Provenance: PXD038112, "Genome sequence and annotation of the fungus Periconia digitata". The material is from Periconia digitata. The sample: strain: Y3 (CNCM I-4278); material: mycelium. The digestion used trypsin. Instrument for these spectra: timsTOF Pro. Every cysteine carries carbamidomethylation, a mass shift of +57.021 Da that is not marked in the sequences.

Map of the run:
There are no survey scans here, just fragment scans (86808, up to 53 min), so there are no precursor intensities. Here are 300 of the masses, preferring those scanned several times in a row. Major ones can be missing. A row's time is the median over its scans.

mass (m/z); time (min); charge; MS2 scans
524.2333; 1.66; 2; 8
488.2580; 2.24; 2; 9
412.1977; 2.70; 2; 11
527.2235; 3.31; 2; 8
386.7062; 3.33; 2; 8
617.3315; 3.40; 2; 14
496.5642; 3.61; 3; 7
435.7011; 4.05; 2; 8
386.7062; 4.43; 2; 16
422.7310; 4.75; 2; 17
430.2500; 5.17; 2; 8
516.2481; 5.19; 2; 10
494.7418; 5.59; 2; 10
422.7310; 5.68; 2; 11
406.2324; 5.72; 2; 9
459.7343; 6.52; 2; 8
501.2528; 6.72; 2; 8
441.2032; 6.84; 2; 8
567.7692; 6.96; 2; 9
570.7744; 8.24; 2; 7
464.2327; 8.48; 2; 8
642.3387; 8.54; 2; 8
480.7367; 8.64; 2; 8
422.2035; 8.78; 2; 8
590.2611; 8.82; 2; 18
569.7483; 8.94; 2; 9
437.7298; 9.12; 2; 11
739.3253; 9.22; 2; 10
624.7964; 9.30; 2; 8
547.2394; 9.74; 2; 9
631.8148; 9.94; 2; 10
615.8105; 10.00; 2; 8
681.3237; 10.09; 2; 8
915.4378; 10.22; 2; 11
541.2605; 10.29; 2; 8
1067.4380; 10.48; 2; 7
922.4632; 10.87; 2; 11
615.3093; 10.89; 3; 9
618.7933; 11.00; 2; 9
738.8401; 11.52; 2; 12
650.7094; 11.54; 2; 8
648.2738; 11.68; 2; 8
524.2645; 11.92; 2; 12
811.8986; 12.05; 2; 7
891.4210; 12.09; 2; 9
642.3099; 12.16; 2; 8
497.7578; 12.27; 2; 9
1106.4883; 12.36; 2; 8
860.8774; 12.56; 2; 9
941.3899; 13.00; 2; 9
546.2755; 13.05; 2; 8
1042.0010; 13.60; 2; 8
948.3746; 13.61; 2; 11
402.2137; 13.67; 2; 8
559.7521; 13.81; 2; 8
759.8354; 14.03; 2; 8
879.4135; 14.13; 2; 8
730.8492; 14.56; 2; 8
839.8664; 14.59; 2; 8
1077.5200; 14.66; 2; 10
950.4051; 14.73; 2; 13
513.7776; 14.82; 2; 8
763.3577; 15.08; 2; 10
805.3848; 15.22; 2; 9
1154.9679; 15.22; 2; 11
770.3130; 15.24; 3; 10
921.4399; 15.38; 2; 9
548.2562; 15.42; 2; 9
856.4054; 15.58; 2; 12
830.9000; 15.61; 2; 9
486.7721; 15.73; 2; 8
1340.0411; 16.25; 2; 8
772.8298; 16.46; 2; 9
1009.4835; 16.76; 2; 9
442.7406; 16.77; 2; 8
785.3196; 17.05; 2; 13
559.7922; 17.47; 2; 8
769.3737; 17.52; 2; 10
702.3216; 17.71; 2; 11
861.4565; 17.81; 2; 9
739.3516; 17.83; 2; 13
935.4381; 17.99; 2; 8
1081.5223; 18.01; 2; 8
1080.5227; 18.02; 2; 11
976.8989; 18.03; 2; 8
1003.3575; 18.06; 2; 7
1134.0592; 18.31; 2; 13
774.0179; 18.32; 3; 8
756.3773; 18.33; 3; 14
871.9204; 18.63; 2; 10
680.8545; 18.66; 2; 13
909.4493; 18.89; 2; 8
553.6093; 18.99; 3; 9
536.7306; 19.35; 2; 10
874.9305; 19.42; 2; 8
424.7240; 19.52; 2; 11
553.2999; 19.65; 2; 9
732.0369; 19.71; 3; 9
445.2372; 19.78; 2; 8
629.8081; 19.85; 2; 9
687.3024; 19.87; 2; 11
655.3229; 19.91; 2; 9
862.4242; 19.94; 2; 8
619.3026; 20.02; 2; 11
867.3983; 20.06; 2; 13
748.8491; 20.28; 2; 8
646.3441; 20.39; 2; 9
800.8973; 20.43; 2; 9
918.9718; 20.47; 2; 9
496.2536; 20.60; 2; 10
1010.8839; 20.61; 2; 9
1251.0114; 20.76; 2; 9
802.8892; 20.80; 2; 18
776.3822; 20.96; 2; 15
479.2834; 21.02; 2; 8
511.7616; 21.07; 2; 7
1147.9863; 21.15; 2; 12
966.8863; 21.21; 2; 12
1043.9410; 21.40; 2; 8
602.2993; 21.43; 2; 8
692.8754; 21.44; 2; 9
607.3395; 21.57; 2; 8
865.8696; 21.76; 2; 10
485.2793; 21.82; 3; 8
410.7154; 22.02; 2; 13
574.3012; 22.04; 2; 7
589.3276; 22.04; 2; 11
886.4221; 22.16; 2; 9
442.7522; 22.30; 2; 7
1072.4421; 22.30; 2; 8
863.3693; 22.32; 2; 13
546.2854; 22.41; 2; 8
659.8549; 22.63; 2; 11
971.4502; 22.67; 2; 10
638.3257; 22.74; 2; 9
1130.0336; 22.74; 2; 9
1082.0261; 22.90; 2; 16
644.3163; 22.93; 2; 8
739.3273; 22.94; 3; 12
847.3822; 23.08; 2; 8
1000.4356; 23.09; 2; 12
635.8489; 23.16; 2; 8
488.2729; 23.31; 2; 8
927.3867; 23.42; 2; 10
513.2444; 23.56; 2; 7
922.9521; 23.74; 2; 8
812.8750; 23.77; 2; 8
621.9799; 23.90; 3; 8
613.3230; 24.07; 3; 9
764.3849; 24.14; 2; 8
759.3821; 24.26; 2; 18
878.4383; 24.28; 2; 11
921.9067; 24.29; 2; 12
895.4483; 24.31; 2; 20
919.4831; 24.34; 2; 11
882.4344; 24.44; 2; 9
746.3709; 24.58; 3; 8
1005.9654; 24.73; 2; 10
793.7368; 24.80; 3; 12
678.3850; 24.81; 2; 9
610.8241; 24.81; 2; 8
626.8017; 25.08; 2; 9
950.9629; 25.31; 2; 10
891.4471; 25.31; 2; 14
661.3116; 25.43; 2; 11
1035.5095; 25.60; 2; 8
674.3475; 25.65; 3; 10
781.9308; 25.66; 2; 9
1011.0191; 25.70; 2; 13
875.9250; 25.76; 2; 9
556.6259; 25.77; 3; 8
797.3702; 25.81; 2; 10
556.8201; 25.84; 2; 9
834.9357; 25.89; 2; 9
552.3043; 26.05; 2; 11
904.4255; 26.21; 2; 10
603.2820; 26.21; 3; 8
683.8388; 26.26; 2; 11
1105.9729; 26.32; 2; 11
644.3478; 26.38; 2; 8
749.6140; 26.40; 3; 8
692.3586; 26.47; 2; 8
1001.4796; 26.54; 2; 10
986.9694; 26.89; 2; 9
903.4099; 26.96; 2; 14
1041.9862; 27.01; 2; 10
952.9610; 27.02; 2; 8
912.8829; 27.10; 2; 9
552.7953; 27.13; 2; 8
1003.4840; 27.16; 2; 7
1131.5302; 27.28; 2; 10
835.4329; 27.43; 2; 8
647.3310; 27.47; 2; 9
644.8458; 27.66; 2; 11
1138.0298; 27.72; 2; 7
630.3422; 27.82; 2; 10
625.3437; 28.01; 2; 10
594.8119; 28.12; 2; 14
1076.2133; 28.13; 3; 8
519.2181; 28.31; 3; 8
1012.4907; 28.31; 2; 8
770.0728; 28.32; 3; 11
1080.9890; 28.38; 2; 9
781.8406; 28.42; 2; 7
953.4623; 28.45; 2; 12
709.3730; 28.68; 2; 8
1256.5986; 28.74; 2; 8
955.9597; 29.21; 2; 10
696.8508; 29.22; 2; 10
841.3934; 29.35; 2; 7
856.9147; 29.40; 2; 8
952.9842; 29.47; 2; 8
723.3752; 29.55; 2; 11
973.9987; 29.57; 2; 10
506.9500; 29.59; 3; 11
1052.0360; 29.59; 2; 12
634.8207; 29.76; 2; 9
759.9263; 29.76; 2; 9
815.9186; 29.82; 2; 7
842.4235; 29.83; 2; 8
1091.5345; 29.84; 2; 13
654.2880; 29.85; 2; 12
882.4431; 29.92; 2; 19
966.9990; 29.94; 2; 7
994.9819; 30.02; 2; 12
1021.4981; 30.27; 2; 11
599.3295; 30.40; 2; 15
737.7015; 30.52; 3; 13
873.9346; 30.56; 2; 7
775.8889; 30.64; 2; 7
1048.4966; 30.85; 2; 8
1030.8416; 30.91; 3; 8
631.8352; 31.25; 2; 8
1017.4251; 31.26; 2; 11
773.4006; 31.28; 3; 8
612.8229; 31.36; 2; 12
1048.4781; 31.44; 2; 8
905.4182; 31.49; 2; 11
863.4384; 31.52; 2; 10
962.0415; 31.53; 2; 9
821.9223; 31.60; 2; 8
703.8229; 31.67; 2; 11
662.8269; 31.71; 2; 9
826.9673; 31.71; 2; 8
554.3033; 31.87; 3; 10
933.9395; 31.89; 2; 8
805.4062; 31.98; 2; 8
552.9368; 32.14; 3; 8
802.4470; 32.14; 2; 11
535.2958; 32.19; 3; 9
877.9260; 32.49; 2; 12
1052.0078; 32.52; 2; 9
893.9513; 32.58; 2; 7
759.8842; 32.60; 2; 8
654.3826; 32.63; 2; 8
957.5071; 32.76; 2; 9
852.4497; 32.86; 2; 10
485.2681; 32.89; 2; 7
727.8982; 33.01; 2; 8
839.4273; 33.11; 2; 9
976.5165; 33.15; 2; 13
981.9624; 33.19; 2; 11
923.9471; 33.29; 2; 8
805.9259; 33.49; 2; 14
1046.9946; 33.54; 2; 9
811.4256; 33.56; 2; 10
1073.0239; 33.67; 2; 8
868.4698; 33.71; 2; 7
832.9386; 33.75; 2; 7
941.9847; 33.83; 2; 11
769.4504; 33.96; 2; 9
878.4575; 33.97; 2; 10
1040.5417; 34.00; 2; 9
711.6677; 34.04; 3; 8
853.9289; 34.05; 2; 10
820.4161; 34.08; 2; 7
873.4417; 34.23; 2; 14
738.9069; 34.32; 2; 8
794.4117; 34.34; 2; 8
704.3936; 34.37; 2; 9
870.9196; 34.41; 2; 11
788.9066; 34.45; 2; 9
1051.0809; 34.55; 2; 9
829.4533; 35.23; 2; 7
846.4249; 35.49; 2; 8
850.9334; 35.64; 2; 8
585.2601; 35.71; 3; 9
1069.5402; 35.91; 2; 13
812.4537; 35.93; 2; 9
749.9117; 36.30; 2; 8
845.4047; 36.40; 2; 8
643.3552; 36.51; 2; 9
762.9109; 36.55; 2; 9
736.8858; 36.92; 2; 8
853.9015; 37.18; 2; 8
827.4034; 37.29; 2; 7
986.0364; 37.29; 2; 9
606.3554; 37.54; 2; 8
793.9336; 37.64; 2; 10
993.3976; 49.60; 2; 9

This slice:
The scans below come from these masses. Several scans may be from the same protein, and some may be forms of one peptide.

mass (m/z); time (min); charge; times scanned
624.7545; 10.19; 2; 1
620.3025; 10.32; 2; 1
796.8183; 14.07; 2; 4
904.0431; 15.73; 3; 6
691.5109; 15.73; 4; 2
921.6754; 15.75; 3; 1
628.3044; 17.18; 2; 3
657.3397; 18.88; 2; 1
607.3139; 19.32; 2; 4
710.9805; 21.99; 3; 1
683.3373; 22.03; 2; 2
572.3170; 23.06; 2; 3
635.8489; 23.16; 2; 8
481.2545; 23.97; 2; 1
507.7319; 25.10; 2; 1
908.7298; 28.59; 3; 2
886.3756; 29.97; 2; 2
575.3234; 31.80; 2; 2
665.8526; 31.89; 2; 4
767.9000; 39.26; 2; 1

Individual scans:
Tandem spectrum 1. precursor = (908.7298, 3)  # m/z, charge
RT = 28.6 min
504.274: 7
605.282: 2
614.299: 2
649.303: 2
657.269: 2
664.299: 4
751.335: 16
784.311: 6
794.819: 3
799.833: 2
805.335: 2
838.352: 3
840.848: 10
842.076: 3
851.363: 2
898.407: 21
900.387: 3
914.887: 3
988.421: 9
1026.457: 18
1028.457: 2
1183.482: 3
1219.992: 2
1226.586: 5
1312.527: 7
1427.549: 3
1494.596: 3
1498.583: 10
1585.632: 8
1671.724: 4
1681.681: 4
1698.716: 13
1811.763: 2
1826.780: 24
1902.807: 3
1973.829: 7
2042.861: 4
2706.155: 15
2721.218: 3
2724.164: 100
Putative IDs: {"WHGQCIDATNEDASLQFSCDTIR": "99%"}
Assignments:
504.274: 7 (y4)
605.282: 2 (y10-NH3 2+)
614.299: 2 (?)
649.303: 2 (y11 2+)
657.269: 2 (?)
664.299: 4 (y5)
751.335: 16 (y6)
784.311: 6 (b14-H2O 2+)
794.819: 3 (?)
799.833: 2 (?)
805.335: 2 (?)
838.352: 3 (?)
840.848: 10 (b15-H2O 2+)
842.076: 3 (?)
851.363: 2 (?)
898.407: 21 (y7)
900.387: 3 (?)
914.887: 3 (?)
988.421: 9 (?)
1026.457: 18 (y8)
1028.457: 2 (y18 2+)
1183.482: 3 (b10)
1219.992: 2 (?)
1226.586: 5 (y10)
1312.527: 7 (b11)
1427.549: 3 (b12)
1494.596: 3 (?)
1498.583: 10 (b13)
1585.632: 8 (b14)
1671.724: 4 (?)
1681.681: 4 (b15-NH3)
1698.716: 13 (b15)
1811.763: 2 (?)
1826.780: 24 (b16)
1902.807: 3 (?)
1973.829: 7 (b17)
2042.861: 4 (b18-H2O)
2706.155: 15 (?)
2721.218: 3 (?)
2724.164: 100 (p)

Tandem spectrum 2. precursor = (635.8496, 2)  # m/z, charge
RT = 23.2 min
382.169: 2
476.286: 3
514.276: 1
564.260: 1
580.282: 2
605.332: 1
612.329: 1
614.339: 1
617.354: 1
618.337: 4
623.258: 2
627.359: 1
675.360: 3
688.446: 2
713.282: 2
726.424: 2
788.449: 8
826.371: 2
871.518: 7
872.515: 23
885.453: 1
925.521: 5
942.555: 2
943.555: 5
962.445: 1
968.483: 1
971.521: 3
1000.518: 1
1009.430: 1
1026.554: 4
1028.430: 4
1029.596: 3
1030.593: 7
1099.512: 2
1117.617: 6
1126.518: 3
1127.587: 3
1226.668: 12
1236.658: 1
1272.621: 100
Putative IDs: unassigned

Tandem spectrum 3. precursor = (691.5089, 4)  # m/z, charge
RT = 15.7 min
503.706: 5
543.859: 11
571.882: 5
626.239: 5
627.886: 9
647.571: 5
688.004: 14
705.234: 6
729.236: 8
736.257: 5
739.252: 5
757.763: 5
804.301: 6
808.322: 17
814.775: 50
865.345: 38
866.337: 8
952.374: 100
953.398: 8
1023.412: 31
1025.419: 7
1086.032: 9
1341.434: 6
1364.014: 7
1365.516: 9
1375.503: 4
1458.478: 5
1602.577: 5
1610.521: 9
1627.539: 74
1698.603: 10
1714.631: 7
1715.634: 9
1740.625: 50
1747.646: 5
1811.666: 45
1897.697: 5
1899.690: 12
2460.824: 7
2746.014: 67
Putative IDs: {"ASQNTCPEICGGQGNIASGGNNCDTK, carrying an iron(III) ion in place of three protons (+52.911 Da) at an undetermined site": "40%"}
Assignments:
503.706: 5 (?)
543.859: 11 (?)
571.882: 5 (?)
626.239: 5 (?)
627.886: 9 (?)
647.571: 5 (?)
688.004: 14 (?)
705.234: 6 (?)
729.236: 8 (?)
736.257: 5 (?)
739.252: 5 (?)
757.763: 5 (?)
804.301: 6 (?)
808.322: 17 (y7)
814.775: 50 (?)
865.345: 38 (y8)
866.337: 8 (?)
952.374: 100 (y9)
953.398: 8 (?)
1023.412: 31 (y10)
1025.419: 7 (?)
1086.032: 9 (?)
1341.434: 6 (?)
1364.014: 7 (?)
1365.516: 9 (?)
1375.503: 4 (?)
1458.478: 5 (?)
1602.577: 5 (?)
1610.521: 9 (b15-NH3)
1627.539: 74 (b15)
1698.603: 10 (?)
1714.631: 7 (?)
1715.634: 9 (?)
1740.625: 50 (b16)
1747.646: 5 (?)
1811.666: 45 (b17)
1897.697: 5 (?)
1899.690: 12 (?)
2460.824: 7 (?)
2746.014: 67 (?)

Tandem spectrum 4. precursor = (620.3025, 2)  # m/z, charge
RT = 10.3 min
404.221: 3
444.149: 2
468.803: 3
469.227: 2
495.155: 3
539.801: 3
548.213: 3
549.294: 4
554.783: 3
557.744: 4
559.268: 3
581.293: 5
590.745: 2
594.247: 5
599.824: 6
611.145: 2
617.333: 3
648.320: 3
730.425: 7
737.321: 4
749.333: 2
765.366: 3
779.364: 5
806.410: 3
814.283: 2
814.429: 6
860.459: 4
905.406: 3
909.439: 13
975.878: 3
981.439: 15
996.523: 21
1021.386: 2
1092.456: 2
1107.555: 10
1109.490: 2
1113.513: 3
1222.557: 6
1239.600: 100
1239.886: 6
Putative IDs: {"DQHELNVTQR": "99%"}
Assignments:
404.221: 3 (y3)
444.149: 2 (?)
468.803: 3 (?)
469.227: 2 (b8 2+)
495.155: 3 (?)
539.801: 3 (?)
548.213: 3 (?)
549.294: 4 (?)
554.783: 3 (?)
557.744: 4 (?)
559.268: 3 (?)
581.293: 5 (?)
590.745: 2 (?)
594.247: 5 (?)
599.824: 6 (?)
611.145: 2 (?)
617.333: 3 (y5)
648.320: 3 (?)
730.425: 7 (y6)
737.321: 4 (b6)
749.333: 2 (?)
765.366: 3 (?)
779.364: 5 (?)
806.410: 3 (?)
814.283: 2 (?)
814.429: 6 (?)
860.459: 4 (?)
905.406: 3 (?)
909.439: 13 (?)
975.878: 3 (?)
981.439: 15 (?)
996.523: 21 (y8)
1021.386: 2 (?)
1092.456: 2 (?)
1107.555: 10 (y9-NH3)
1109.490: 2 (?)
1113.513: 3 (?)
1222.557: 6 (?)
1239.600: 100 (p)
1239.886: 6 (?)

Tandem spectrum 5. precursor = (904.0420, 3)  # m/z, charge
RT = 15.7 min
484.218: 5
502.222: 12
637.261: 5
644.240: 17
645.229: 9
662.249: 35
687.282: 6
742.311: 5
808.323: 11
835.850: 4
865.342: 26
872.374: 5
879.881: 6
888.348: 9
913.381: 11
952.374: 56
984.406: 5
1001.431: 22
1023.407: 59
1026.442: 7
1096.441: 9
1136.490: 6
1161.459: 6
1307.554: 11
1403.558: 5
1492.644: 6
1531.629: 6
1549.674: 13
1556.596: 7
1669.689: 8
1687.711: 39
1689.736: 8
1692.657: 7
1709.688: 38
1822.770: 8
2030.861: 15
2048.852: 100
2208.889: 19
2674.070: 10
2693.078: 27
Putative IDs: {"ASQNTCPEICGGQGNIASGGNNCDTK": "99%"}
Assignments:
484.218: 5 (b5-H2O)
502.222: 12 (b5)
637.261: 5 (y5)
644.240: 17 (b6-H2O)
645.229: 9 (b6-NH3)
662.249: 35 (b6)
687.282: 6 (?)
742.311: 5 (?)
808.323: 11 (y7)
835.850: 4 (?)
865.342: 26 (y8)
872.374: 5 (?)
879.881: 6 (?)
888.348: 9 (b8)
913.381: 11 (?)
952.374: 56 (y9)
984.406: 5 (b9-NH3)
1001.431: 22 (b9)
1023.407: 59 (y10)
1026.442: 7 (?)
1096.441: 9 (y21-NH3 2+)
1136.490: 6 (y11)
1161.459: 6 (b10)
1307.554: 11 (y13)
1403.558: 5 (b13)
1492.644: 6 (y15)
1531.629: 6 (y16-H2O)
1549.674: 13 (y16)
1556.596: 7 (b15-H2O)
1669.689: 8 (b16-H2O)
1687.711: 39 (b16)
1689.736: 8 (?)
1692.657: 7 (y17-NH3)
1709.688: 38 (y17)
1822.770: 8 (y18)
2030.861: 15 (y20-H2O)
2048.852: 100 (y20)
2208.889: 19 (y21)
2674.070: 10 (?)
2693.078: 27 (?)

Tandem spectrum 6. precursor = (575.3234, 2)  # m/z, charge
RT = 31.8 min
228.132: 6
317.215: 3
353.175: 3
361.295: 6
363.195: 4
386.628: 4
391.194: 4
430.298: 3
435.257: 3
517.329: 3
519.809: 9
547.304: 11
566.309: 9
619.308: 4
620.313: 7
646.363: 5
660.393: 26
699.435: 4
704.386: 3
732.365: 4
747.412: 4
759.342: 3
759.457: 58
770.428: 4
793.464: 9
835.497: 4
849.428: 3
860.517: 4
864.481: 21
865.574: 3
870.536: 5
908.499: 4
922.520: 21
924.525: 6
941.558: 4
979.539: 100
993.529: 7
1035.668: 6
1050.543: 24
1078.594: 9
Putative IDs: {"AVGYVLDALTK": "99%"}
Assignments:
228.132: 6 (b3)
317.215: 3 (?)
353.175: 3 (?)
361.295: 6 (?)
363.195: 4 (?)
386.628: 4 (?)
391.194: 4 (b4)
430.298: 3 (?)
435.257: 3 (?)
517.329: 3 (?)
519.809: 9 (?)
547.304: 11 (y5)
566.309: 9 (?)
619.308: 4 (?)
620.313: 7 (?)
646.363: 5 (?)
660.393: 26 (y6)
699.435: 4 (?)
704.386: 3 (?)
732.365: 4 (?)
747.412: 4 (?)
759.342: 3 (?)
759.457: 58 (y7)
770.428: 4 (?)
793.464: 9 (?)
835.497: 4 (?)
849.428: 3 (?)
860.517: 4 (?)
864.481: 21 (?)
865.574: 3 (?)
870.536: 5 (?)
908.499: 4 (?)
922.520: 21 (y8)
924.525: 6 (?)
941.558: 4 (?)
979.539: 100 (y9)
993.529: 7 (?)
1035.668: 6 (?)
1050.543: 24 (?)
1078.594: 9 (y10)

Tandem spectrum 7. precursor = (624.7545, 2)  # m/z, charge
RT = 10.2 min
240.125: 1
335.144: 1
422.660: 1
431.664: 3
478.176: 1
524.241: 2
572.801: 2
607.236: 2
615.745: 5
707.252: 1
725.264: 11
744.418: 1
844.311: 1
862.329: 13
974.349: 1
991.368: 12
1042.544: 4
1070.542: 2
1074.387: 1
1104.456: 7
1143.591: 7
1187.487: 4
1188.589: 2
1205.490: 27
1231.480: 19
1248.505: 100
Putative IDs: {"[Carbamyl]-TLEHTCECR": "85%"}
Assignments:
240.125: 1 (?)
335.144: 1 (y2)
422.660: 1 (y6-H2O 2+)
431.664: 3 (y6 2+)
478.176: 1 (?)
524.241: 2 (b4)
572.801: 2 (?)
607.236: 2 (?)
615.745: 5 (p-H2O 2+)
707.252: 1 (y5-H2O)
725.264: 11 (y5)
744.418: 1 (?)
844.311: 1 (y6-H2O)
862.329: 13 (y6)
974.349: 1 (y7-NH3)
991.368: 12 (y7)
1042.544: 4 (?)
1070.542: 2 (?)
1074.387: 1 (b8)
1104.456: 7 (y8)
1143.591: 7 (?)
1187.487: 4 (?)
1188.589: 2 (?)
1205.490: 27 (?)
1231.480: 19 (?)
1248.505: 100 (p)

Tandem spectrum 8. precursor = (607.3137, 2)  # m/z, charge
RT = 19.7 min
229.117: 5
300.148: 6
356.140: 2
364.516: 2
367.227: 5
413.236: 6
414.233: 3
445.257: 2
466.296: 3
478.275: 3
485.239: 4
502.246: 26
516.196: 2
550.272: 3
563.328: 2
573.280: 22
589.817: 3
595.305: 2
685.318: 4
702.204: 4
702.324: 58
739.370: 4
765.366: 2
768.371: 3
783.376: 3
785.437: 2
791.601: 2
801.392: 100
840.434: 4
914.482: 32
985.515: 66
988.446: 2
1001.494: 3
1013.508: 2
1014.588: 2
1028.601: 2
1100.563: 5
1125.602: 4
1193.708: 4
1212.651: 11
Putative IDs: {"EVLAVVDPDEK": "50%", "EVALVVDPDEK": "25%"}
These differ by one swap of neighbours.
Assignments (best match):
229.117: 5 (b2)
300.148: 6 (?)
356.140: 2 (?)
364.516: 2 (?)
367.227: 5 (?)
413.236: 6 (b4)
414.233: 3 (?)
445.257: 2 (?)
466.296: 3 (?)
478.275: 3 (?)
485.239: 4 (?)
502.246: 26 (?)
516.196: 2 (?)
550.272: 3 (?)
563.328: 2 (?)
573.280: 22 (?)
589.817: 3 (?)
595.305: 2 (?)
685.318: 4 (?)
702.204: 4 (?)
702.324: 58 (y6)
739.370: 4 (?)
765.366: 2 (?)
768.371: 3 (?)
783.376: 3 (y7-H2O)
785.437: 2 (?)
791.601: 2 (?)
801.392: 100 (y7)
840.434: 4 (?)
914.482: 32 (?)
985.515: 66 (y9)
988.446: 2 (?)
1001.494: 3 (?)
1013.508: 2 (?)
1014.588: 2 (?)
1028.601: 2 (?)
1100.563: 5 (?)
1125.602: 4 (?)
1193.708: 4 (?)
1212.651: 11 (?)

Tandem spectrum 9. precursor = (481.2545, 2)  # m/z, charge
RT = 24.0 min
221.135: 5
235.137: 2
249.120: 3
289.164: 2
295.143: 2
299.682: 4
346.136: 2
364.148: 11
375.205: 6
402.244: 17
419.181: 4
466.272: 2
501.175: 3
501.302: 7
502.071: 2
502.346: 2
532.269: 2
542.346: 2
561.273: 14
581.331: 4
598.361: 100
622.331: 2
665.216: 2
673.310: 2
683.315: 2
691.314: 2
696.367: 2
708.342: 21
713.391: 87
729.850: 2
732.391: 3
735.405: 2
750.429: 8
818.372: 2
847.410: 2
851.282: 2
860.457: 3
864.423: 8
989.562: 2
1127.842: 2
Putative IDs: {"TFDPVLGGR": "99%"}
Assignments:
221.135: 5 (?)
235.137: 2 (?)
249.120: 3 (b2)
289.164: 2 (y3)
295.143: 2 (?)
299.682: 4 (y6 2+)
346.136: 2 (b3-H2O)
364.148: 11 (b3)
375.205: 6 (?)
402.244: 17 (y4)
419.181: 4 (?)
466.272: 2 (?)
501.175: 3 (?)
501.302: 7 (y5)
502.071: 2 (?)
502.346: 2 (?)
532.269: 2 (?)
542.346: 2 (?)
561.273: 14 (?)
581.331: 4 (y6-NH3)
598.361: 100 (y6)
622.331: 2 (?)
665.216: 2 (?)
673.310: 2 (?)
683.315: 2 (?)
691.314: 2 (?)
696.367: 2 (y7-NH3)
708.342: 21 (?)
713.391: 87 (y7)
729.850: 2 (?)
732.391: 3 (?)
735.405: 2 (?)
750.429: 8 (?)
818.372: 2 (?)
847.410: 2 (?)
851.282: 2 (?)
860.457: 3 (y8)
864.423: 8 (?)
989.562: 2 (?)
1127.842: 2 (?)

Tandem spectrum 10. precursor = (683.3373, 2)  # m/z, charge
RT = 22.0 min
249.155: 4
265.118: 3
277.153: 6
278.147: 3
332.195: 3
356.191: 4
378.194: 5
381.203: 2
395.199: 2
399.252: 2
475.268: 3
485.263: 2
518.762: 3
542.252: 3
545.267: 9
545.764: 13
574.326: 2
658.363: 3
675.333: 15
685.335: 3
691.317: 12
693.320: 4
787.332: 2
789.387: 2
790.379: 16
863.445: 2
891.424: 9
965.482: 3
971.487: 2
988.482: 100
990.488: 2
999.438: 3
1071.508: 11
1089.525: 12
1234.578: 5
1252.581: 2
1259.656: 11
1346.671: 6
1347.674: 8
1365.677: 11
Putative IDs: {"YLTSPESEKSPK": "30%"}
Assignments:
249.155: 4 (a2)
265.118: 3 (?)
277.153: 6 (b2)
278.147: 3 (?)
332.195: 3 (?)
356.191: 4 (?)
378.194: 5 (b3)
381.203: 2 (?)
395.199: 2 (?)
399.252: 2 (?)
475.268: 3 (?)
485.263: 2 (?)
518.762: 3 (?)
542.252: 3 (?)
545.267: 9 (y10 2+)
545.764: 13 (?)
574.326: 2 (?)
658.363: 3 (?)
675.333: 15 (?)
685.335: 3 (?)
691.317: 12 (b6)
693.320: 4 (?)
787.332: 2 (?)
789.387: 2 (?)
790.379: 16 (?)
863.445: 2 (?)
891.424: 9 (?)
965.482: 3 (?)
971.487: 2 (?)
988.482: 100 (y9)
990.488: 2 (?)
999.438: 3 (?)
1071.508: 11 (y10-H2O)
1089.525: 12 (y10)
1234.578: 5 (?)
1252.581: 2 (?)
1259.656: 11 (?)
1346.671: 6 (?)
1347.674: 8 (?)
1365.677: 11 (p)

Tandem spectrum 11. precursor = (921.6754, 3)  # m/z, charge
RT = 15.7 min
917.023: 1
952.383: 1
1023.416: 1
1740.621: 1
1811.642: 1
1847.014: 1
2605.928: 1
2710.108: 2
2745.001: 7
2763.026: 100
Putative IDs: {"ASQNTCPEICGGQGNIASGGNNCDTK and an iron(III) ion in place of three protons (+52.911 Da), position not fixed by the fragments": "40%"}
Assignments:
917.023: 1 (?)
952.383: 1 (y9)
1023.416: 1 (y10)
1740.621: 1 (b16)
1811.642: 1 (b17)
1847.014: 1 (?)
2605.928: 1 (?)
2710.108: 2 (?)
2745.001: 7 (?)
2763.026: 100 (p)

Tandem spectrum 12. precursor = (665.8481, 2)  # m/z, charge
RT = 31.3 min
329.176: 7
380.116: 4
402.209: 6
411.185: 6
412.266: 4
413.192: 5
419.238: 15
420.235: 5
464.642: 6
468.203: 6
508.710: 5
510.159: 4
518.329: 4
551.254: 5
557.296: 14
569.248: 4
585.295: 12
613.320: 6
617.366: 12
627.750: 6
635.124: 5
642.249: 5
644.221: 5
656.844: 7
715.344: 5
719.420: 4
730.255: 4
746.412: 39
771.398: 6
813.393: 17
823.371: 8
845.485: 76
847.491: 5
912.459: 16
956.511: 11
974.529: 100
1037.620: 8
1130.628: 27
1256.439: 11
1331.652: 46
Putative IDs: {"AEGVEVEVVPFR": "99%"}
Assignments:
329.176: 7 (?)
380.116: 4 (?)
402.209: 6 (y3-NH3)
411.185: 6 (?)
412.266: 4 (?)
413.192: 5 (?)
419.238: 15 (y3)
420.235: 5 (?)
464.642: 6 (?)
468.203: 6 (b5-H2O)
508.710: 5 (?)
510.159: 4 (?)
518.329: 4 (?)
551.254: 5 (?)
557.296: 14 (y10-NH3 2+)
569.248: 4 (?)
585.295: 12 (b6)
613.320: 6 (?)
617.366: 12 (y5)
627.750: 6 (?)
635.124: 5 (?)
642.249: 5 (?)
644.221: 5 (?)
656.844: 7 (p-H2O 2+)
715.344: 5 (?)
719.420: 4 (?)
730.255: 4 (?)
746.412: 39 (y6)
771.398: 6 (?)
813.393: 17 (b8)
823.371: 8 (?)
845.485: 76 (y7)
847.491: 5 (?)
912.459: 16 (b9)
956.511: 11 (y8-H2O)
974.529: 100 (y8)
1037.620: 8 (?)
1130.628: 27 (y10)
1256.439: 11 (?)
1331.652: 46 (?)

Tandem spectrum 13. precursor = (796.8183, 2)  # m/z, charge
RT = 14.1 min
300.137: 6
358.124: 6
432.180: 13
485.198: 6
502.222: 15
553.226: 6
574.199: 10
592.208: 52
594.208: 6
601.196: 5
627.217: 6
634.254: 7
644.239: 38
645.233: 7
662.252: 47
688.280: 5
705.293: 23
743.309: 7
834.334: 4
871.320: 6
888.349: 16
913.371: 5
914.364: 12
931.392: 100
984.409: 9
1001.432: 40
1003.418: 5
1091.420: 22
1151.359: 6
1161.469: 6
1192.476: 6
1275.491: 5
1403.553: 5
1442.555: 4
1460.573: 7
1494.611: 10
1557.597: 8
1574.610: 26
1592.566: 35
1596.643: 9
Relative to scan 5, the neutral mass is about 1117.48 Da lighter. The peaks in common include scan 5's b5, b6, b8, b9, b10 and b13. Moved by the same mass: scan 5's y17 to 592.208 (y6 here), y18 to 705.293 (y7 here), y21 to 1091.420 (y10 here).
Putative IDs: {"ASQNTCPEICGGQGN": "99%"}
Assignments:
300.137: 6 (?)
358.124: 6 (?)
432.180: 13 (y5)
485.198: 6 (b5-NH3)
502.222: 15 (b5)
553.226: 6 (?)
574.199: 10 (?)
592.208: 52 (y6)
594.208: 6 (?)
601.196: 5 (?)
627.217: 6 (?)
634.254: 7 (a6)
644.239: 38 (b6-H2O)
645.233: 7 (b6-NH3)
662.252: 47 (b6)
688.280: 5 (y7-NH3)
705.293: 23 (y7)
743.309: 7 (?)
834.334: 4 (y8)
871.320: 6 (b8-NH3)
888.349: 16 (b8)
913.371: 5 (y9-H2O)
914.364: 12 (y9-NH3)
931.392: 100 (y9)
984.409: 9 (b9-NH3)
1001.432: 40 (b9)
1003.418: 5 (?)
1091.420: 22 (y10)
1151.359: 6 (?)
1161.469: 6 (b10)
1192.476: 6 (y11)
1275.491: 5 (b12)
1403.553: 5 (b13)
1442.555: 4 (b14-H2O)
1460.573: 7 (b14)
1494.611: 10 (?)
1557.597: 8 (?)
1574.610: 26 (?)
1592.566: 35 (?)
1596.643: 9 (?)

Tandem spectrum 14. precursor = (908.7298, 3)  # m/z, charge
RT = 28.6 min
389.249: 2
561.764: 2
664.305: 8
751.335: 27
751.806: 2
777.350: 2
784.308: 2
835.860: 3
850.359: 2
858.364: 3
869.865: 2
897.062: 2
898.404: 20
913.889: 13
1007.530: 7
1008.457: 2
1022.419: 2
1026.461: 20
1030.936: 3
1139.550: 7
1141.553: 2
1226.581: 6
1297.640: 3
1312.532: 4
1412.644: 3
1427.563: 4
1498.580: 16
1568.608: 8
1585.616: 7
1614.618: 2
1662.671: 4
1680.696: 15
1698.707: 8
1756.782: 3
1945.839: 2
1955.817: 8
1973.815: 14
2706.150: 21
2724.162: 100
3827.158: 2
Same precursor as scan 1 and at about the same time. Recurring here: scan 1's b14, b15, b17, y5, y6, y7, y8 and y10.
Putative IDs: {"WHGQCIDATNEDASLQFSCDTIR": "90%"}
Assignments:
389.249: 2 (y3)
561.764: 2 (y9-NH3 2+)
664.305: 8 (y5)
751.335: 27 (y6)
751.806: 2 (?)
777.350: 2 (?)
784.308: 2 (b14-H2O 2+)
835.860: 3 (?)
850.359: 2 (?)
858.364: 3 (?)
869.865: 2 (?)
897.062: 2 (?)
898.404: 20 (y7)
913.889: 13 (b16 2+)
1007.530: 7 (?)
1008.457: 2 (y8-H2O)
1022.419: 2 (b18-NH3 2+)
1026.461: 20 (y8)
1030.936: 3 (b18 2+)
1139.550: 7 (y9)
1141.553: 2 (?)
1226.581: 6 (y10)
1297.640: 3 (?)
1312.532: 4 (b11)
1412.644: 3 (y12)
1427.563: 4 (b12)
1498.580: 16 (b13)
1568.608: 8 (b14-NH3)
1585.616: 7 (b14)
1614.618: 2 (?)
1662.671: 4 (?)
1680.696: 15 (b15-H2O)
1698.707: 8 (b15)
1756.782: 3 (y15)
1945.839: 2 (a17)
1955.817: 8 (b17-H2O)
1973.815: 14 (b17)
2706.150: 21 (?)
2724.162: 100 (p)
3827.158: 2 (?)

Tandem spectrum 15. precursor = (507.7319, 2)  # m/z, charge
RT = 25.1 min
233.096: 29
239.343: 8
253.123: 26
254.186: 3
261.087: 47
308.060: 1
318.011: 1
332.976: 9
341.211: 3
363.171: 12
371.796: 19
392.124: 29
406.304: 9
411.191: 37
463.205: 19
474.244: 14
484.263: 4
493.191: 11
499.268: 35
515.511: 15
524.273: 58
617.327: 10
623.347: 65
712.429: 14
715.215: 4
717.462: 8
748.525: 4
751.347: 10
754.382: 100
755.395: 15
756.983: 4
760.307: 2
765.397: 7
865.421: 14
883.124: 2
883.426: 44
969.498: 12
Putative IDs: no reliable match

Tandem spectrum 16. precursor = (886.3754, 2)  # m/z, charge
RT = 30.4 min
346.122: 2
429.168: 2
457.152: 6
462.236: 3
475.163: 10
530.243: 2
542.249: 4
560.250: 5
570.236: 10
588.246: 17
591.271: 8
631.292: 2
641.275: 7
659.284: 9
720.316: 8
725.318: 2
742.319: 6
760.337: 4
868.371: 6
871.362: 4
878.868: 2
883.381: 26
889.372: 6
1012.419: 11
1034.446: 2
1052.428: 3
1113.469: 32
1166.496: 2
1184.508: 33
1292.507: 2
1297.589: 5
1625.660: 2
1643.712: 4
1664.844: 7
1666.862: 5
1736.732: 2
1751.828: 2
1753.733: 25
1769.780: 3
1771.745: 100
Putative IDs: {"ETDELATEYEEWEK": "99%"}
Assignments:
346.122: 2 (b3)
429.168: 2 (?)
457.152: 6 (b4-H2O)
462.236: 3 (y3)
475.163: 10 (b4)
530.243: 2 (?)
542.249: 4 (?)
560.250: 5 (a5)
570.236: 10 (b5-H2O)
588.246: 17 (b5)
591.271: 8 (y4)
631.292: 2 (a6)
641.275: 7 (b6-H2O)
659.284: 9 (b6)
720.316: 8 (y5)
725.318: 2 (?)
742.319: 6 (b7-H2O)
760.337: 4 (b7)
868.371: 6 (?)
871.362: 4 (b8-H2O)
878.868: 2 (?)
883.381: 26 (y6)
889.372: 6 (b8)
1012.419: 11 (y7)
1034.446: 2 (?)
1052.428: 3 (b9)
1113.469: 32 (y8)
1166.496: 2 (y9-H2O)
1184.508: 33 (y9)
1292.507: 2 (b11-H2O)
1297.589: 5 (y10)
1625.660: 2 (b13)
1643.712: 4 (?)
1664.844: 7 (?)
1666.862: 5 (?)
1736.732: 2 (?)
1751.828: 2 (?)
1753.733: 25 (?)
1769.780: 3 (?)
1771.745: 100 (p)

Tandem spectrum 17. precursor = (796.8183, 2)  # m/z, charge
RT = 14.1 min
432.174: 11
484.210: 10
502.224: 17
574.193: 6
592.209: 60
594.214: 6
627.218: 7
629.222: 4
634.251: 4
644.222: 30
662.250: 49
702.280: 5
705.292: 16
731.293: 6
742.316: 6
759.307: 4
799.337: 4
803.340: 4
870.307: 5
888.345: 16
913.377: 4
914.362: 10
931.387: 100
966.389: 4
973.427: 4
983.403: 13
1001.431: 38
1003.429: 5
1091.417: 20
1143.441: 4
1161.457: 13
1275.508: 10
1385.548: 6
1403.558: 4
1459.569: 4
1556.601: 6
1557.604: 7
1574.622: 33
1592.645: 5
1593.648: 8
Same precursor as scan 13 and at about the same time. The peaks in common include scan 13's b10, b12, b13, y5, y6, y7, y9 and y10.
Putative IDs: {"ASQNTCPEICGGQGN": "99%"}
Assignments:
432.174: 11 (y5)
484.210: 10 (b5-H2O)
502.224: 17 (b5)
574.193: 6 (?)
592.209: 60 (y6)
594.214: 6 (?)
627.218: 7 (?)
629.222: 4 (?)
634.251: 4 (?)
644.222: 30 (?)
662.250: 49 (b6)
702.280: 5 (?)
705.292: 16 (y7)
731.293: 6 (?)
742.316: 6 (?)
759.307: 4 (b7)
799.337: 4 (?)
803.340: 4 (?)
870.307: 5 (?)
888.345: 16 (b8)
913.377: 4 (y9-H2O)
914.362: 10 (y9-NH3)
931.387: 100 (y9)
966.389: 4 (?)
973.427: 4 (a9)
983.403: 13 (?)
1001.431: 38 (b9)
1003.429: 5 (?)
1091.417: 20 (y10)
1143.441: 4 (b10-H2O)
1161.457: 13 (b10)
1275.508: 10 (b12)
1385.548: 6 (b13-H2O)
1403.558: 4 (b13)
1459.569: 4 (?)
1556.601: 6 (?)
1557.604: 7 (?)
1574.622: 33 (?)
1592.645: 5 (?)
1593.648: 8 (?)

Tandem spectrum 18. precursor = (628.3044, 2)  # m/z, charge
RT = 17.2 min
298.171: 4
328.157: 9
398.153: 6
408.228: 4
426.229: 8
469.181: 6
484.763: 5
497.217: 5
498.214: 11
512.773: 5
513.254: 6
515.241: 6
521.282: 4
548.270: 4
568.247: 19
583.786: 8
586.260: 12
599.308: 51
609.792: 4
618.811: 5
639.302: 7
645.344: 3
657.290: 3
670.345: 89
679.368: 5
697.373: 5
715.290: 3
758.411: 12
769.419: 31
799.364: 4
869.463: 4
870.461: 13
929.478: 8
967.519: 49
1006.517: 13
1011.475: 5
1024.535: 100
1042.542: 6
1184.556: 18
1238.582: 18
Putative IDs: {"ACGPTVAGTITAH": "99%"}
Assignments:
298.171: 4 (internal-PTV)
328.157: 9 (y3)
398.153: 6 (?)
408.228: 4 (?)
426.229: 8 (internal-PTVAG)
469.181: 6 (b5-H2O)
484.763: 5 (?)
497.217: 5 (?)
498.214: 11 (?)
512.773: 5 (y11 2+)
513.254: 6 (?)
515.241: 6 (?)
521.282: 4 (?)
548.270: 4 (?)
568.247: 19 (b6-H2O)
583.786: 8 (y12-H2O 2+)
586.260: 12 (b6)
599.308: 51 (y6)
609.792: 4 (?)
618.811: 5 (?)
639.302: 7 (b7-H2O)
645.344: 3 (?)
657.290: 3 (b7)
670.345: 89 (y7)
679.368: 5 (?)
697.373: 5 (?)
715.290: 3 (?)
758.411: 12 (?)
769.419: 31 (y8)
799.364: 4 (?)
869.463: 4 (?)
870.461: 13 (y9)
929.478: 8 (?)
967.519: 49 (y10)
1006.517: 13 (y11-H2O)
1011.475: 5 (b11-H2O)
1024.535: 100 (y11)
1042.542: 6 (?)
1184.556: 18 (y12)
1238.582: 18 (?)

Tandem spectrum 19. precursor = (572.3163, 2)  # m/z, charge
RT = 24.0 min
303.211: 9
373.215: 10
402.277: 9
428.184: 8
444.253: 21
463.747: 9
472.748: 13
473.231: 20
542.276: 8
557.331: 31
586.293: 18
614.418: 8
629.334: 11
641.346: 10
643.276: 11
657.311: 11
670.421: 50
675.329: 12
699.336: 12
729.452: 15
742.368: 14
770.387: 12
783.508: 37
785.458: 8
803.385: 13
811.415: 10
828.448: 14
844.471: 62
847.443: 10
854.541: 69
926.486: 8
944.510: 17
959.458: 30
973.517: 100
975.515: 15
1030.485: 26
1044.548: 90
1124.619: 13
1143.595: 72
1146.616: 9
Putative IDs: {"VAEDDLVVVGK": "99%"}
Assignments:
303.211: 9 (?)
373.215: 10 (?)
402.277: 9 (y4)
428.184: 8 (?)
444.253: 21 (?)
463.747: 9 (?)
472.748: 13 (?)
473.231: 20 (?)
542.276: 8 (?)
557.331: 31 (?)
586.293: 18 (?)
614.418: 8 (y6)
629.334: 11 (?)
641.346: 10 (?)
643.276: 11 (?)
657.311: 11 (?)
670.421: 50 (?)
675.329: 12 (?)
699.336: 12 (?)
729.452: 15 (y7)
742.368: 14 (b7)
770.387: 12 (?)
783.508: 37 (?)
785.458: 8 (?)
803.385: 13 (?)
811.415: 10 (?)
828.448: 14 (?)
844.471: 62 (y8)
847.443: 10 (?)
854.541: 69 (?)
926.486: 8 (?)
944.510: 17 (?)
959.458: 30 (?)
973.517: 100 (y9)
975.515: 15 (?)
1030.485: 26 (?)
1044.548: 90 (y10)
1124.619: 13 (?)
1143.595: 72 (?)
1146.616: 9 (?)

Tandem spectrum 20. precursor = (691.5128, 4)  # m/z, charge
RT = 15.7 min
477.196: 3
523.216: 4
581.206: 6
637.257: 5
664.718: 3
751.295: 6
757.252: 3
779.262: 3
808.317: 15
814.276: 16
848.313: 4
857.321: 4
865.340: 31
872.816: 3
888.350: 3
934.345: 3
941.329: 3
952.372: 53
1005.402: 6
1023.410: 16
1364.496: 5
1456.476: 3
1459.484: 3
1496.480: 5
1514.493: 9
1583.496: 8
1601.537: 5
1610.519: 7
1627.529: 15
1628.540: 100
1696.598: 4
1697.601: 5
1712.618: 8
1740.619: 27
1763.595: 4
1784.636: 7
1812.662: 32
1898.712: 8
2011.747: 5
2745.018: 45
Putative IDs: {"ASQNTCPEICGGQGNIASGGNNCDTK and an iron(III) ion in place of three protons (+52.911 Da), position not fixed by the fragments": "40%"}
Assignments:
477.196: 3 (?)
523.216: 4 (y4)
581.206: 6 (?)
637.257: 5 (y5)
664.718: 3 (?)
751.295: 6 (y6)
757.252: 3 (?)
779.262: 3 (?)
808.317: 15 (y7)
814.276: 16 (?)
848.313: 4 (y8-NH3)
857.321: 4 (?)
865.340: 31 (y8)
872.816: 3 (?)
888.350: 3 (?)
934.345: 3 (?)
941.329: 3 (?)
952.372: 53 (y9)
1005.402: 6 (y10-H2O)
1023.410: 16 (y10)
1364.496: 5 (?)
1456.476: 3 (b13)
1459.484: 3 (?)
1496.480: 5 (b14-NH3)
1514.493: 9 (?)
1583.496: 8 (?)
1601.537: 5 (?)
1610.519: 7 (b15-NH3)
1627.529: 15 (b15)
1628.540: 100 (?)
1696.598: 4 (?)
1697.601: 5 (?)
1712.618: 8 (a16)
1740.619: 27 (b16)
1763.595: 4 (?)
1784.636: 7 (?)
1812.662: 32 (?)
1898.712: 8 (b18)
2011.747: 5 (?)
2745.018: 45 (?)

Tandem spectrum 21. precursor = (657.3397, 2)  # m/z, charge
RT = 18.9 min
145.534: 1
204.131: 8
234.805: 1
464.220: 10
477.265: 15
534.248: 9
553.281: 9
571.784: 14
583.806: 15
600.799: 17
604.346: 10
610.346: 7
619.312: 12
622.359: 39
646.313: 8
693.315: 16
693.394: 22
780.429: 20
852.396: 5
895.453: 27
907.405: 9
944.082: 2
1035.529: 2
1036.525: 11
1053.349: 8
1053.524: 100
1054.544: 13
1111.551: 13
Putative IDs: {"FLGTDSAPHALGK": "99%"}
Assignments:
145.534: 1 (?)
204.131: 8 (y2)
234.805: 1 (?)
464.220: 10 (?)
477.265: 15 (?)
534.248: 9 (b5)
553.281: 9 (?)
571.784: 14 (?)
583.806: 15 (y12 2+)
600.799: 17 (?)
604.346: 10 (?)
610.346: 7 (?)
619.312: 12 (?)
622.359: 39 (y6)
646.313: 8 (?)
693.315: 16 (?)
693.394: 22 (y7)
780.429: 20 (y8)
852.396: 5 (?)
895.453: 27 (y9)
907.405: 9 (?)
944.082: 2 (?)
1035.529: 2 (?)
1036.525: 11 (?)
1053.349: 8 (?)
1053.524: 100 (y11)
1054.544: 13 (?)
1111.551: 13 (?)

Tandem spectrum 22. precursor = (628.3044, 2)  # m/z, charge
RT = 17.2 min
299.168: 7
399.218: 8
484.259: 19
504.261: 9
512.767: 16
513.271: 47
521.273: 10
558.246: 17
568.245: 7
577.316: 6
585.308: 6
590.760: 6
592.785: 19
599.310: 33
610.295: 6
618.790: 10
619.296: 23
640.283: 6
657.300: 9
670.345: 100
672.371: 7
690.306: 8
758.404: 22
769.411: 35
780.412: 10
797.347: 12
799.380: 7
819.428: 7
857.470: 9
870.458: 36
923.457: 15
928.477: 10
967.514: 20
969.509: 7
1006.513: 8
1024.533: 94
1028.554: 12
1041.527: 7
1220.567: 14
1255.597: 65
Same precursor as scan 18 and at about the same time. Recurring here: that scan's b7, y6, y7, y8, y9, y10, y11 and y11 2+.
Putative IDs: {"ACGPTVAGTITAH": "99%"}
Assignments:
299.168: 7 (?)
399.218: 8 (?)
484.259: 19 (y10 2+)
504.261: 9 (?)
512.767: 16 (y11 2+)
513.271: 47 (?)
521.273: 10 (?)
558.246: 17 (?)
568.245: 7 (b6-H2O)
577.316: 6 (?)
585.308: 6 (?)
590.760: 6 (?)
592.785: 19 (y12 2+)
599.310: 33 (y6)
610.295: 6 (?)
618.790: 10 (?)
619.296: 23 (p-H2O 2+)
640.283: 6 (?)
657.300: 9 (b7)
670.345: 100 (y7)
672.371: 7 (?)
690.306: 8 (?)
758.404: 22 (?)
769.411: 35 (y8)
780.412: 10 (?)
797.347: 12 (b9-H2O)
799.380: 7 (?)
819.428: 7 (?)
857.470: 9 (?)
870.458: 36 (y9)
923.457: 15 (?)
928.477: 10 (?)
967.514: 20 (y10)
969.509: 7 (?)
1006.513: 8 (y11-H2O)
1024.533: 94 (y11)
1028.554: 12 (?)
1041.527: 7 (?)
1220.567: 14 (?)
1255.597: 65 (p)

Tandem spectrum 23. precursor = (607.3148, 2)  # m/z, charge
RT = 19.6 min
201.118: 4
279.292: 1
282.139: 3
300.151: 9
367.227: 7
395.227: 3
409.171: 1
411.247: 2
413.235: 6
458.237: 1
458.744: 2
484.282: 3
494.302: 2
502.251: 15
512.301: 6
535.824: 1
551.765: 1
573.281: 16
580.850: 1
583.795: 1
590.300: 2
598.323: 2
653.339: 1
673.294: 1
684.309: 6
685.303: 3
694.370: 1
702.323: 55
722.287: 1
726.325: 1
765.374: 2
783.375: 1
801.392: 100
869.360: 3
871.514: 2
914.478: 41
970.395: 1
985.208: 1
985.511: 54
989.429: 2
Putative IDs: {"EVALVVDPDEK": "70%", "EVLAVVDPDEK": "5%"}
These differ by one swap of neighbours.
Assignments (best match):
201.118: 4 (a2)
279.292: 1 (?)
282.139: 3 (b3-H2O)
300.151: 9 (b3)
367.227: 7 (?)
395.227: 3 (b4-H2O)
409.171: 1 (?)
411.247: 2 (?)
413.235: 6 (b4)
458.237: 1 (?)
458.744: 2 (?)
484.282: 3 (?)
494.302: 2 (?)
502.251: 15 (?)
512.301: 6 (b5)
535.824: 1 (?)
551.765: 1 (?)
573.281: 16 (?)
580.850: 1 (?)
583.795: 1 (?)
590.300: 2 (?)
598.323: 2 (?)
653.339: 1 (?)
673.294: 1 (?)
684.309: 6 (y6-H2O)
685.303: 3 (y6-NH3)
694.370: 1 (?)
702.323: 55 (y6)
722.287: 1 (?)
726.325: 1 (?)
765.374: 2 (?)
783.375: 1 (y7-H2O)
801.392: 100 (y7)
869.360: 3 (?)
871.514: 2 (?)
914.478: 41 (y8)
970.395: 1 (?)
985.208: 1 (?)
985.511: 54 (y9)
989.429: 2 (?)

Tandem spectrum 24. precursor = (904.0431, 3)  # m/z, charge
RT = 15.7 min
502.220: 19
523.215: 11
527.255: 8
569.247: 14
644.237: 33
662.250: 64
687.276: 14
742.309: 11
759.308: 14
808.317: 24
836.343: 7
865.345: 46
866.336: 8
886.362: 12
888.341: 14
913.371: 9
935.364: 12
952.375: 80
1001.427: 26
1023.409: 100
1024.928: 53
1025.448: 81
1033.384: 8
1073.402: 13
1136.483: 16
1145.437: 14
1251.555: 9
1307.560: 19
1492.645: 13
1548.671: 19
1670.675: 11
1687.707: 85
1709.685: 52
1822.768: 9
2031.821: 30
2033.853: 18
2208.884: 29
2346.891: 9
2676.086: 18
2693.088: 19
Same precursor as scan 5 and at about the same time. Recurring here: that scan's y9, y10, y11, y13, y15, y17, y18 and y21.
Putative IDs: {"ASQNTCPEICGGQGNIASGGNNCDTK": "99%"}
Assignments:
502.220: 19 (b5)
523.215: 11 (y4)
527.255: 8 (?)
569.247: 14 (?)
644.237: 33 (b6-H2O)
662.250: 64 (b6)
687.276: 14 (?)
742.309: 11 (?)
759.308: 14 (b7)
808.317: 24 (y7)
836.343: 7 (?)
865.345: 46 (y8)
866.336: 8 (?)
886.362: 12 (?)
888.341: 14 (b8)
913.371: 9 (?)
935.364: 12 (y9-NH3)
952.375: 80 (y9)
1001.427: 26 (b9)
1023.409: 100 (y10)
1024.928: 53 (y20 2+)
1025.448: 81 (?)
1033.384: 8 (?)
1073.402: 13 (?)
1136.483: 16 (y11)
1145.437: 14 (?)
1251.555: 9 (?)
1307.560: 19 (y13)
1492.645: 13 (y15)
1548.671: 19 (?)
1670.675: 11 (b16-NH3)
1687.707: 85 (b16)
1709.685: 52 (y17)
1822.768: 9 (y18)
2031.821: 30 (y20-NH3)
2033.853: 18 (?)
2208.884: 29 (y21)
2346.891: 9 (?)
2676.086: 18 (?)
2693.088: 19 (?)

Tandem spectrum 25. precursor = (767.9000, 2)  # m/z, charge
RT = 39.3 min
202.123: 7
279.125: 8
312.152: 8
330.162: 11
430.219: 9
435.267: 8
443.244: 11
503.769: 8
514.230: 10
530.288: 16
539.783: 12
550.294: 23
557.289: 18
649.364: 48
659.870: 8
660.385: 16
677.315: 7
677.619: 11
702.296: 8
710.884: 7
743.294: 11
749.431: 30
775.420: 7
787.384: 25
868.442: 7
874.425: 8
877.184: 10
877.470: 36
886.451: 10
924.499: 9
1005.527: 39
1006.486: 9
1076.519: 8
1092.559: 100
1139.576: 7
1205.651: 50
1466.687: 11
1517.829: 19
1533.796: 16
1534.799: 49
Putative IDs: {"DTLLSQEVVDFIR": "99%"}
Assignments:
202.123: 7 (?)
279.125: 8 (?)
312.152: 8 (b3-H2O)
330.162: 11 (b3)
430.219: 9 (?)
435.267: 8 (y3)
443.244: 11 (b4)
503.769: 8 (?)
514.230: 10 (?)
530.288: 16 (b5)
539.783: 12 (?)
550.294: 23 (y4)
557.289: 18 (?)
649.364: 48 (y5)
659.870: 8 (y11 2+)
660.385: 16 (?)
677.315: 7 (?)
677.619: 11 (?)
702.296: 8 (?)
710.884: 7 (?)
743.294: 11 (?)
749.431: 30 (?)
775.420: 7 (?)
787.384: 25 (b7)
868.442: 7 (b8-H2O)
874.425: 8 (?)
877.184: 10 (?)
877.470: 36 (y7)
886.451: 10 (b8)
924.499: 9 (?)
1005.527: 39 (y8)
1006.486: 9 (?)
1076.519: 8 (?)
1092.559: 100 (y9)
1139.576: 7 (?)
1205.651: 50 (y10)
1466.687: 11 (?)
1517.829: 19 (?)
1533.796: 16 (?)
1534.799: 49 (p)

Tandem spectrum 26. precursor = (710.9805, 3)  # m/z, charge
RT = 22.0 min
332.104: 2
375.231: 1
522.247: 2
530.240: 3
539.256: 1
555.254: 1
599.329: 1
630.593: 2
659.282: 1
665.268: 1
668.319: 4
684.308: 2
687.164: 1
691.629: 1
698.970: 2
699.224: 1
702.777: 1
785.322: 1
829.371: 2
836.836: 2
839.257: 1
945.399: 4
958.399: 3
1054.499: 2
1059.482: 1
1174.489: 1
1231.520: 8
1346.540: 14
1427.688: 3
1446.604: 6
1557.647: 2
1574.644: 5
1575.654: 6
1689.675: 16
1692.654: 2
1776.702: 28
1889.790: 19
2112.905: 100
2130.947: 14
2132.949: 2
Putative IDs: {"QLLSDEVDGDTEDDSHISR": "99%"}
Assignments:
332.104: 2 (?)
375.231: 1 (y3)
522.247: 2 (?)
530.240: 3 (y9 2+)
539.256: 1 (?)
555.254: 1 (?)
599.329: 1 (y5)
630.593: 2 (?)
659.282: 1 (?)
665.268: 1 (y12-NH3 2+)
668.319: 4 (b6-H2O)
684.308: 2 (?)
687.164: 1 (?)
691.629: 1 (?)
698.970: 2 (?)
699.224: 1 (?)
702.777: 1 (?)
785.322: 1 (?)
829.371: 2 (y7)
836.836: 2 (y15-NH3 2+)
839.257: 1 (?)
945.399: 4 (y17 2+)
958.399: 3 (?)
1054.499: 2 (?)
1059.482: 1 (y9)
1174.489: 1 (y10)
1231.520: 8 (y11)
1346.540: 14 (y12)
1427.688: 3 (?)
1446.604: 6 (?)
1557.647: 2 (y14-NH3)
1574.644: 5 (y14)
1575.654: 6 (y14 isotope)
1689.675: 16 (y15)
1692.654: 2 (?)
1776.702: 28 (y16)
1889.790: 19 (y17)
2112.905: 100 (?)
2130.947: 14 (?)
2132.949: 2 (?)

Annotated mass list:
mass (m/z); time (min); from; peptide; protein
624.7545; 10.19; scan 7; [Carbamyl]-TLEHTCECR; DUF7707 domain-containing protein (A0A9W4UT97)
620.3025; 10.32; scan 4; DQHELNVTQR; Nucleoporin Nup54 alpha-helical domain-containing protein (A0A9W4XGU2)
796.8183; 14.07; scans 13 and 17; ASQNTCPEICGGQGN; DUF7707 domain-containing protein (A0A9W4UT97)
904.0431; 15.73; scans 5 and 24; ASQNTCPEICGGQGNIASGGNNCDTK; DUF7707 domain-containing protein (A0A9W4UT97)
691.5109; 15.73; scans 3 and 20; ASQNTCPEICGGQGNIASGGNNCDTK with an iron(III) ion in place of three protons (+52.911 Da); the site is not settled (only a guess); DUF7707 domain-containing protein (A0A9W4UT97), if the peptide is right
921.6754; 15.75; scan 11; ASQNTCPEICGGQGNIASGGNNCDTK + an iron(III) ion in place of three protons (+52.911 Da) (site open) (only a guess); DUF7707 domain-containing protein (A0A9W4UT97), if the peptide is right
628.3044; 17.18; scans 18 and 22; ACGPTVAGTITAH; Dihydroorotase (A0A9W4UH29)
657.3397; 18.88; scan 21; FLGTDSAPHALGK; Dihydroorotase (A0A9W4UH29)
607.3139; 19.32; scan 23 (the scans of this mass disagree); EVALVVDPDEK (uncertain); -
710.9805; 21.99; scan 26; QLLSDEVDGDTEDDSHISR; Mso1 N-terminal domain-containing protein (A0A9W4XMJ1)
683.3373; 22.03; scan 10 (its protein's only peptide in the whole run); YLTSPESEKSPK (only a guess); Uncharacterized protein (A0A9W4U5H1), if the peptide is right (rests on one peptide)
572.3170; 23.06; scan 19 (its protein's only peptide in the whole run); VAEDDLVVVGK; OBG-type G domain-containing protein (A0A9W4UB84) (rests on one peptide)
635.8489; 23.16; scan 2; no label; -
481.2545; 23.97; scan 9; TFDPVLGGR; Nucleoporin Nup54 alpha-helical domain-containing protein (A0A9W4XGU2)
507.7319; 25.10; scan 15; no label; -
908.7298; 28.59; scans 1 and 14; WHGQCIDATNEDASLQFSCDTIR; DUF7707 domain-containing protein (A0A9W4UT97)
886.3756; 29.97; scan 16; ETDELATEYEEWEK; Nucleoporin Nup54 alpha-helical domain-containing protein (A0A9W4XGU2)
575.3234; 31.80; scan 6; AVGYVLDALTK; Dihydroorotase (A0A9W4UH29)
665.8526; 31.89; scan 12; AEGVEVEVVPFR; Dihydroorotase (A0A9W4UH29)
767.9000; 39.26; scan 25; DTLLSQEVVDFIR; UBX domain-containing protein (A0A9W4UIX9)

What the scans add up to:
- Scans 1, 5, 7, 13, 14, 17 and 24: 4 peptides of DUF7707 domain-containing protein (PDIGIT_LOCUS14850, A0A9W4UT97). These scans cover residues 52-86 and 108-130 of its 210 residues. Scans 3, 11 and 20 may belong here too.
- Scans 4, 9 and 16: 3 peptides of Nucleoporin Nup54 alpha-helical domain-containing protein (PDIGIT_LOCUS4180, A0A9W4XGU2). These scans cover residues 286-295, 345-353 and 416-429 of its 445 residues.
- Scans 6, 12, 18, 21 and 22: 4 peptides of Dihydroorotase (PDIGIT_LOCUS8283, A0A9W4UH29). These scans cover residues 114-126, 168-180, 197-207 and 260-271 of its 282 residues.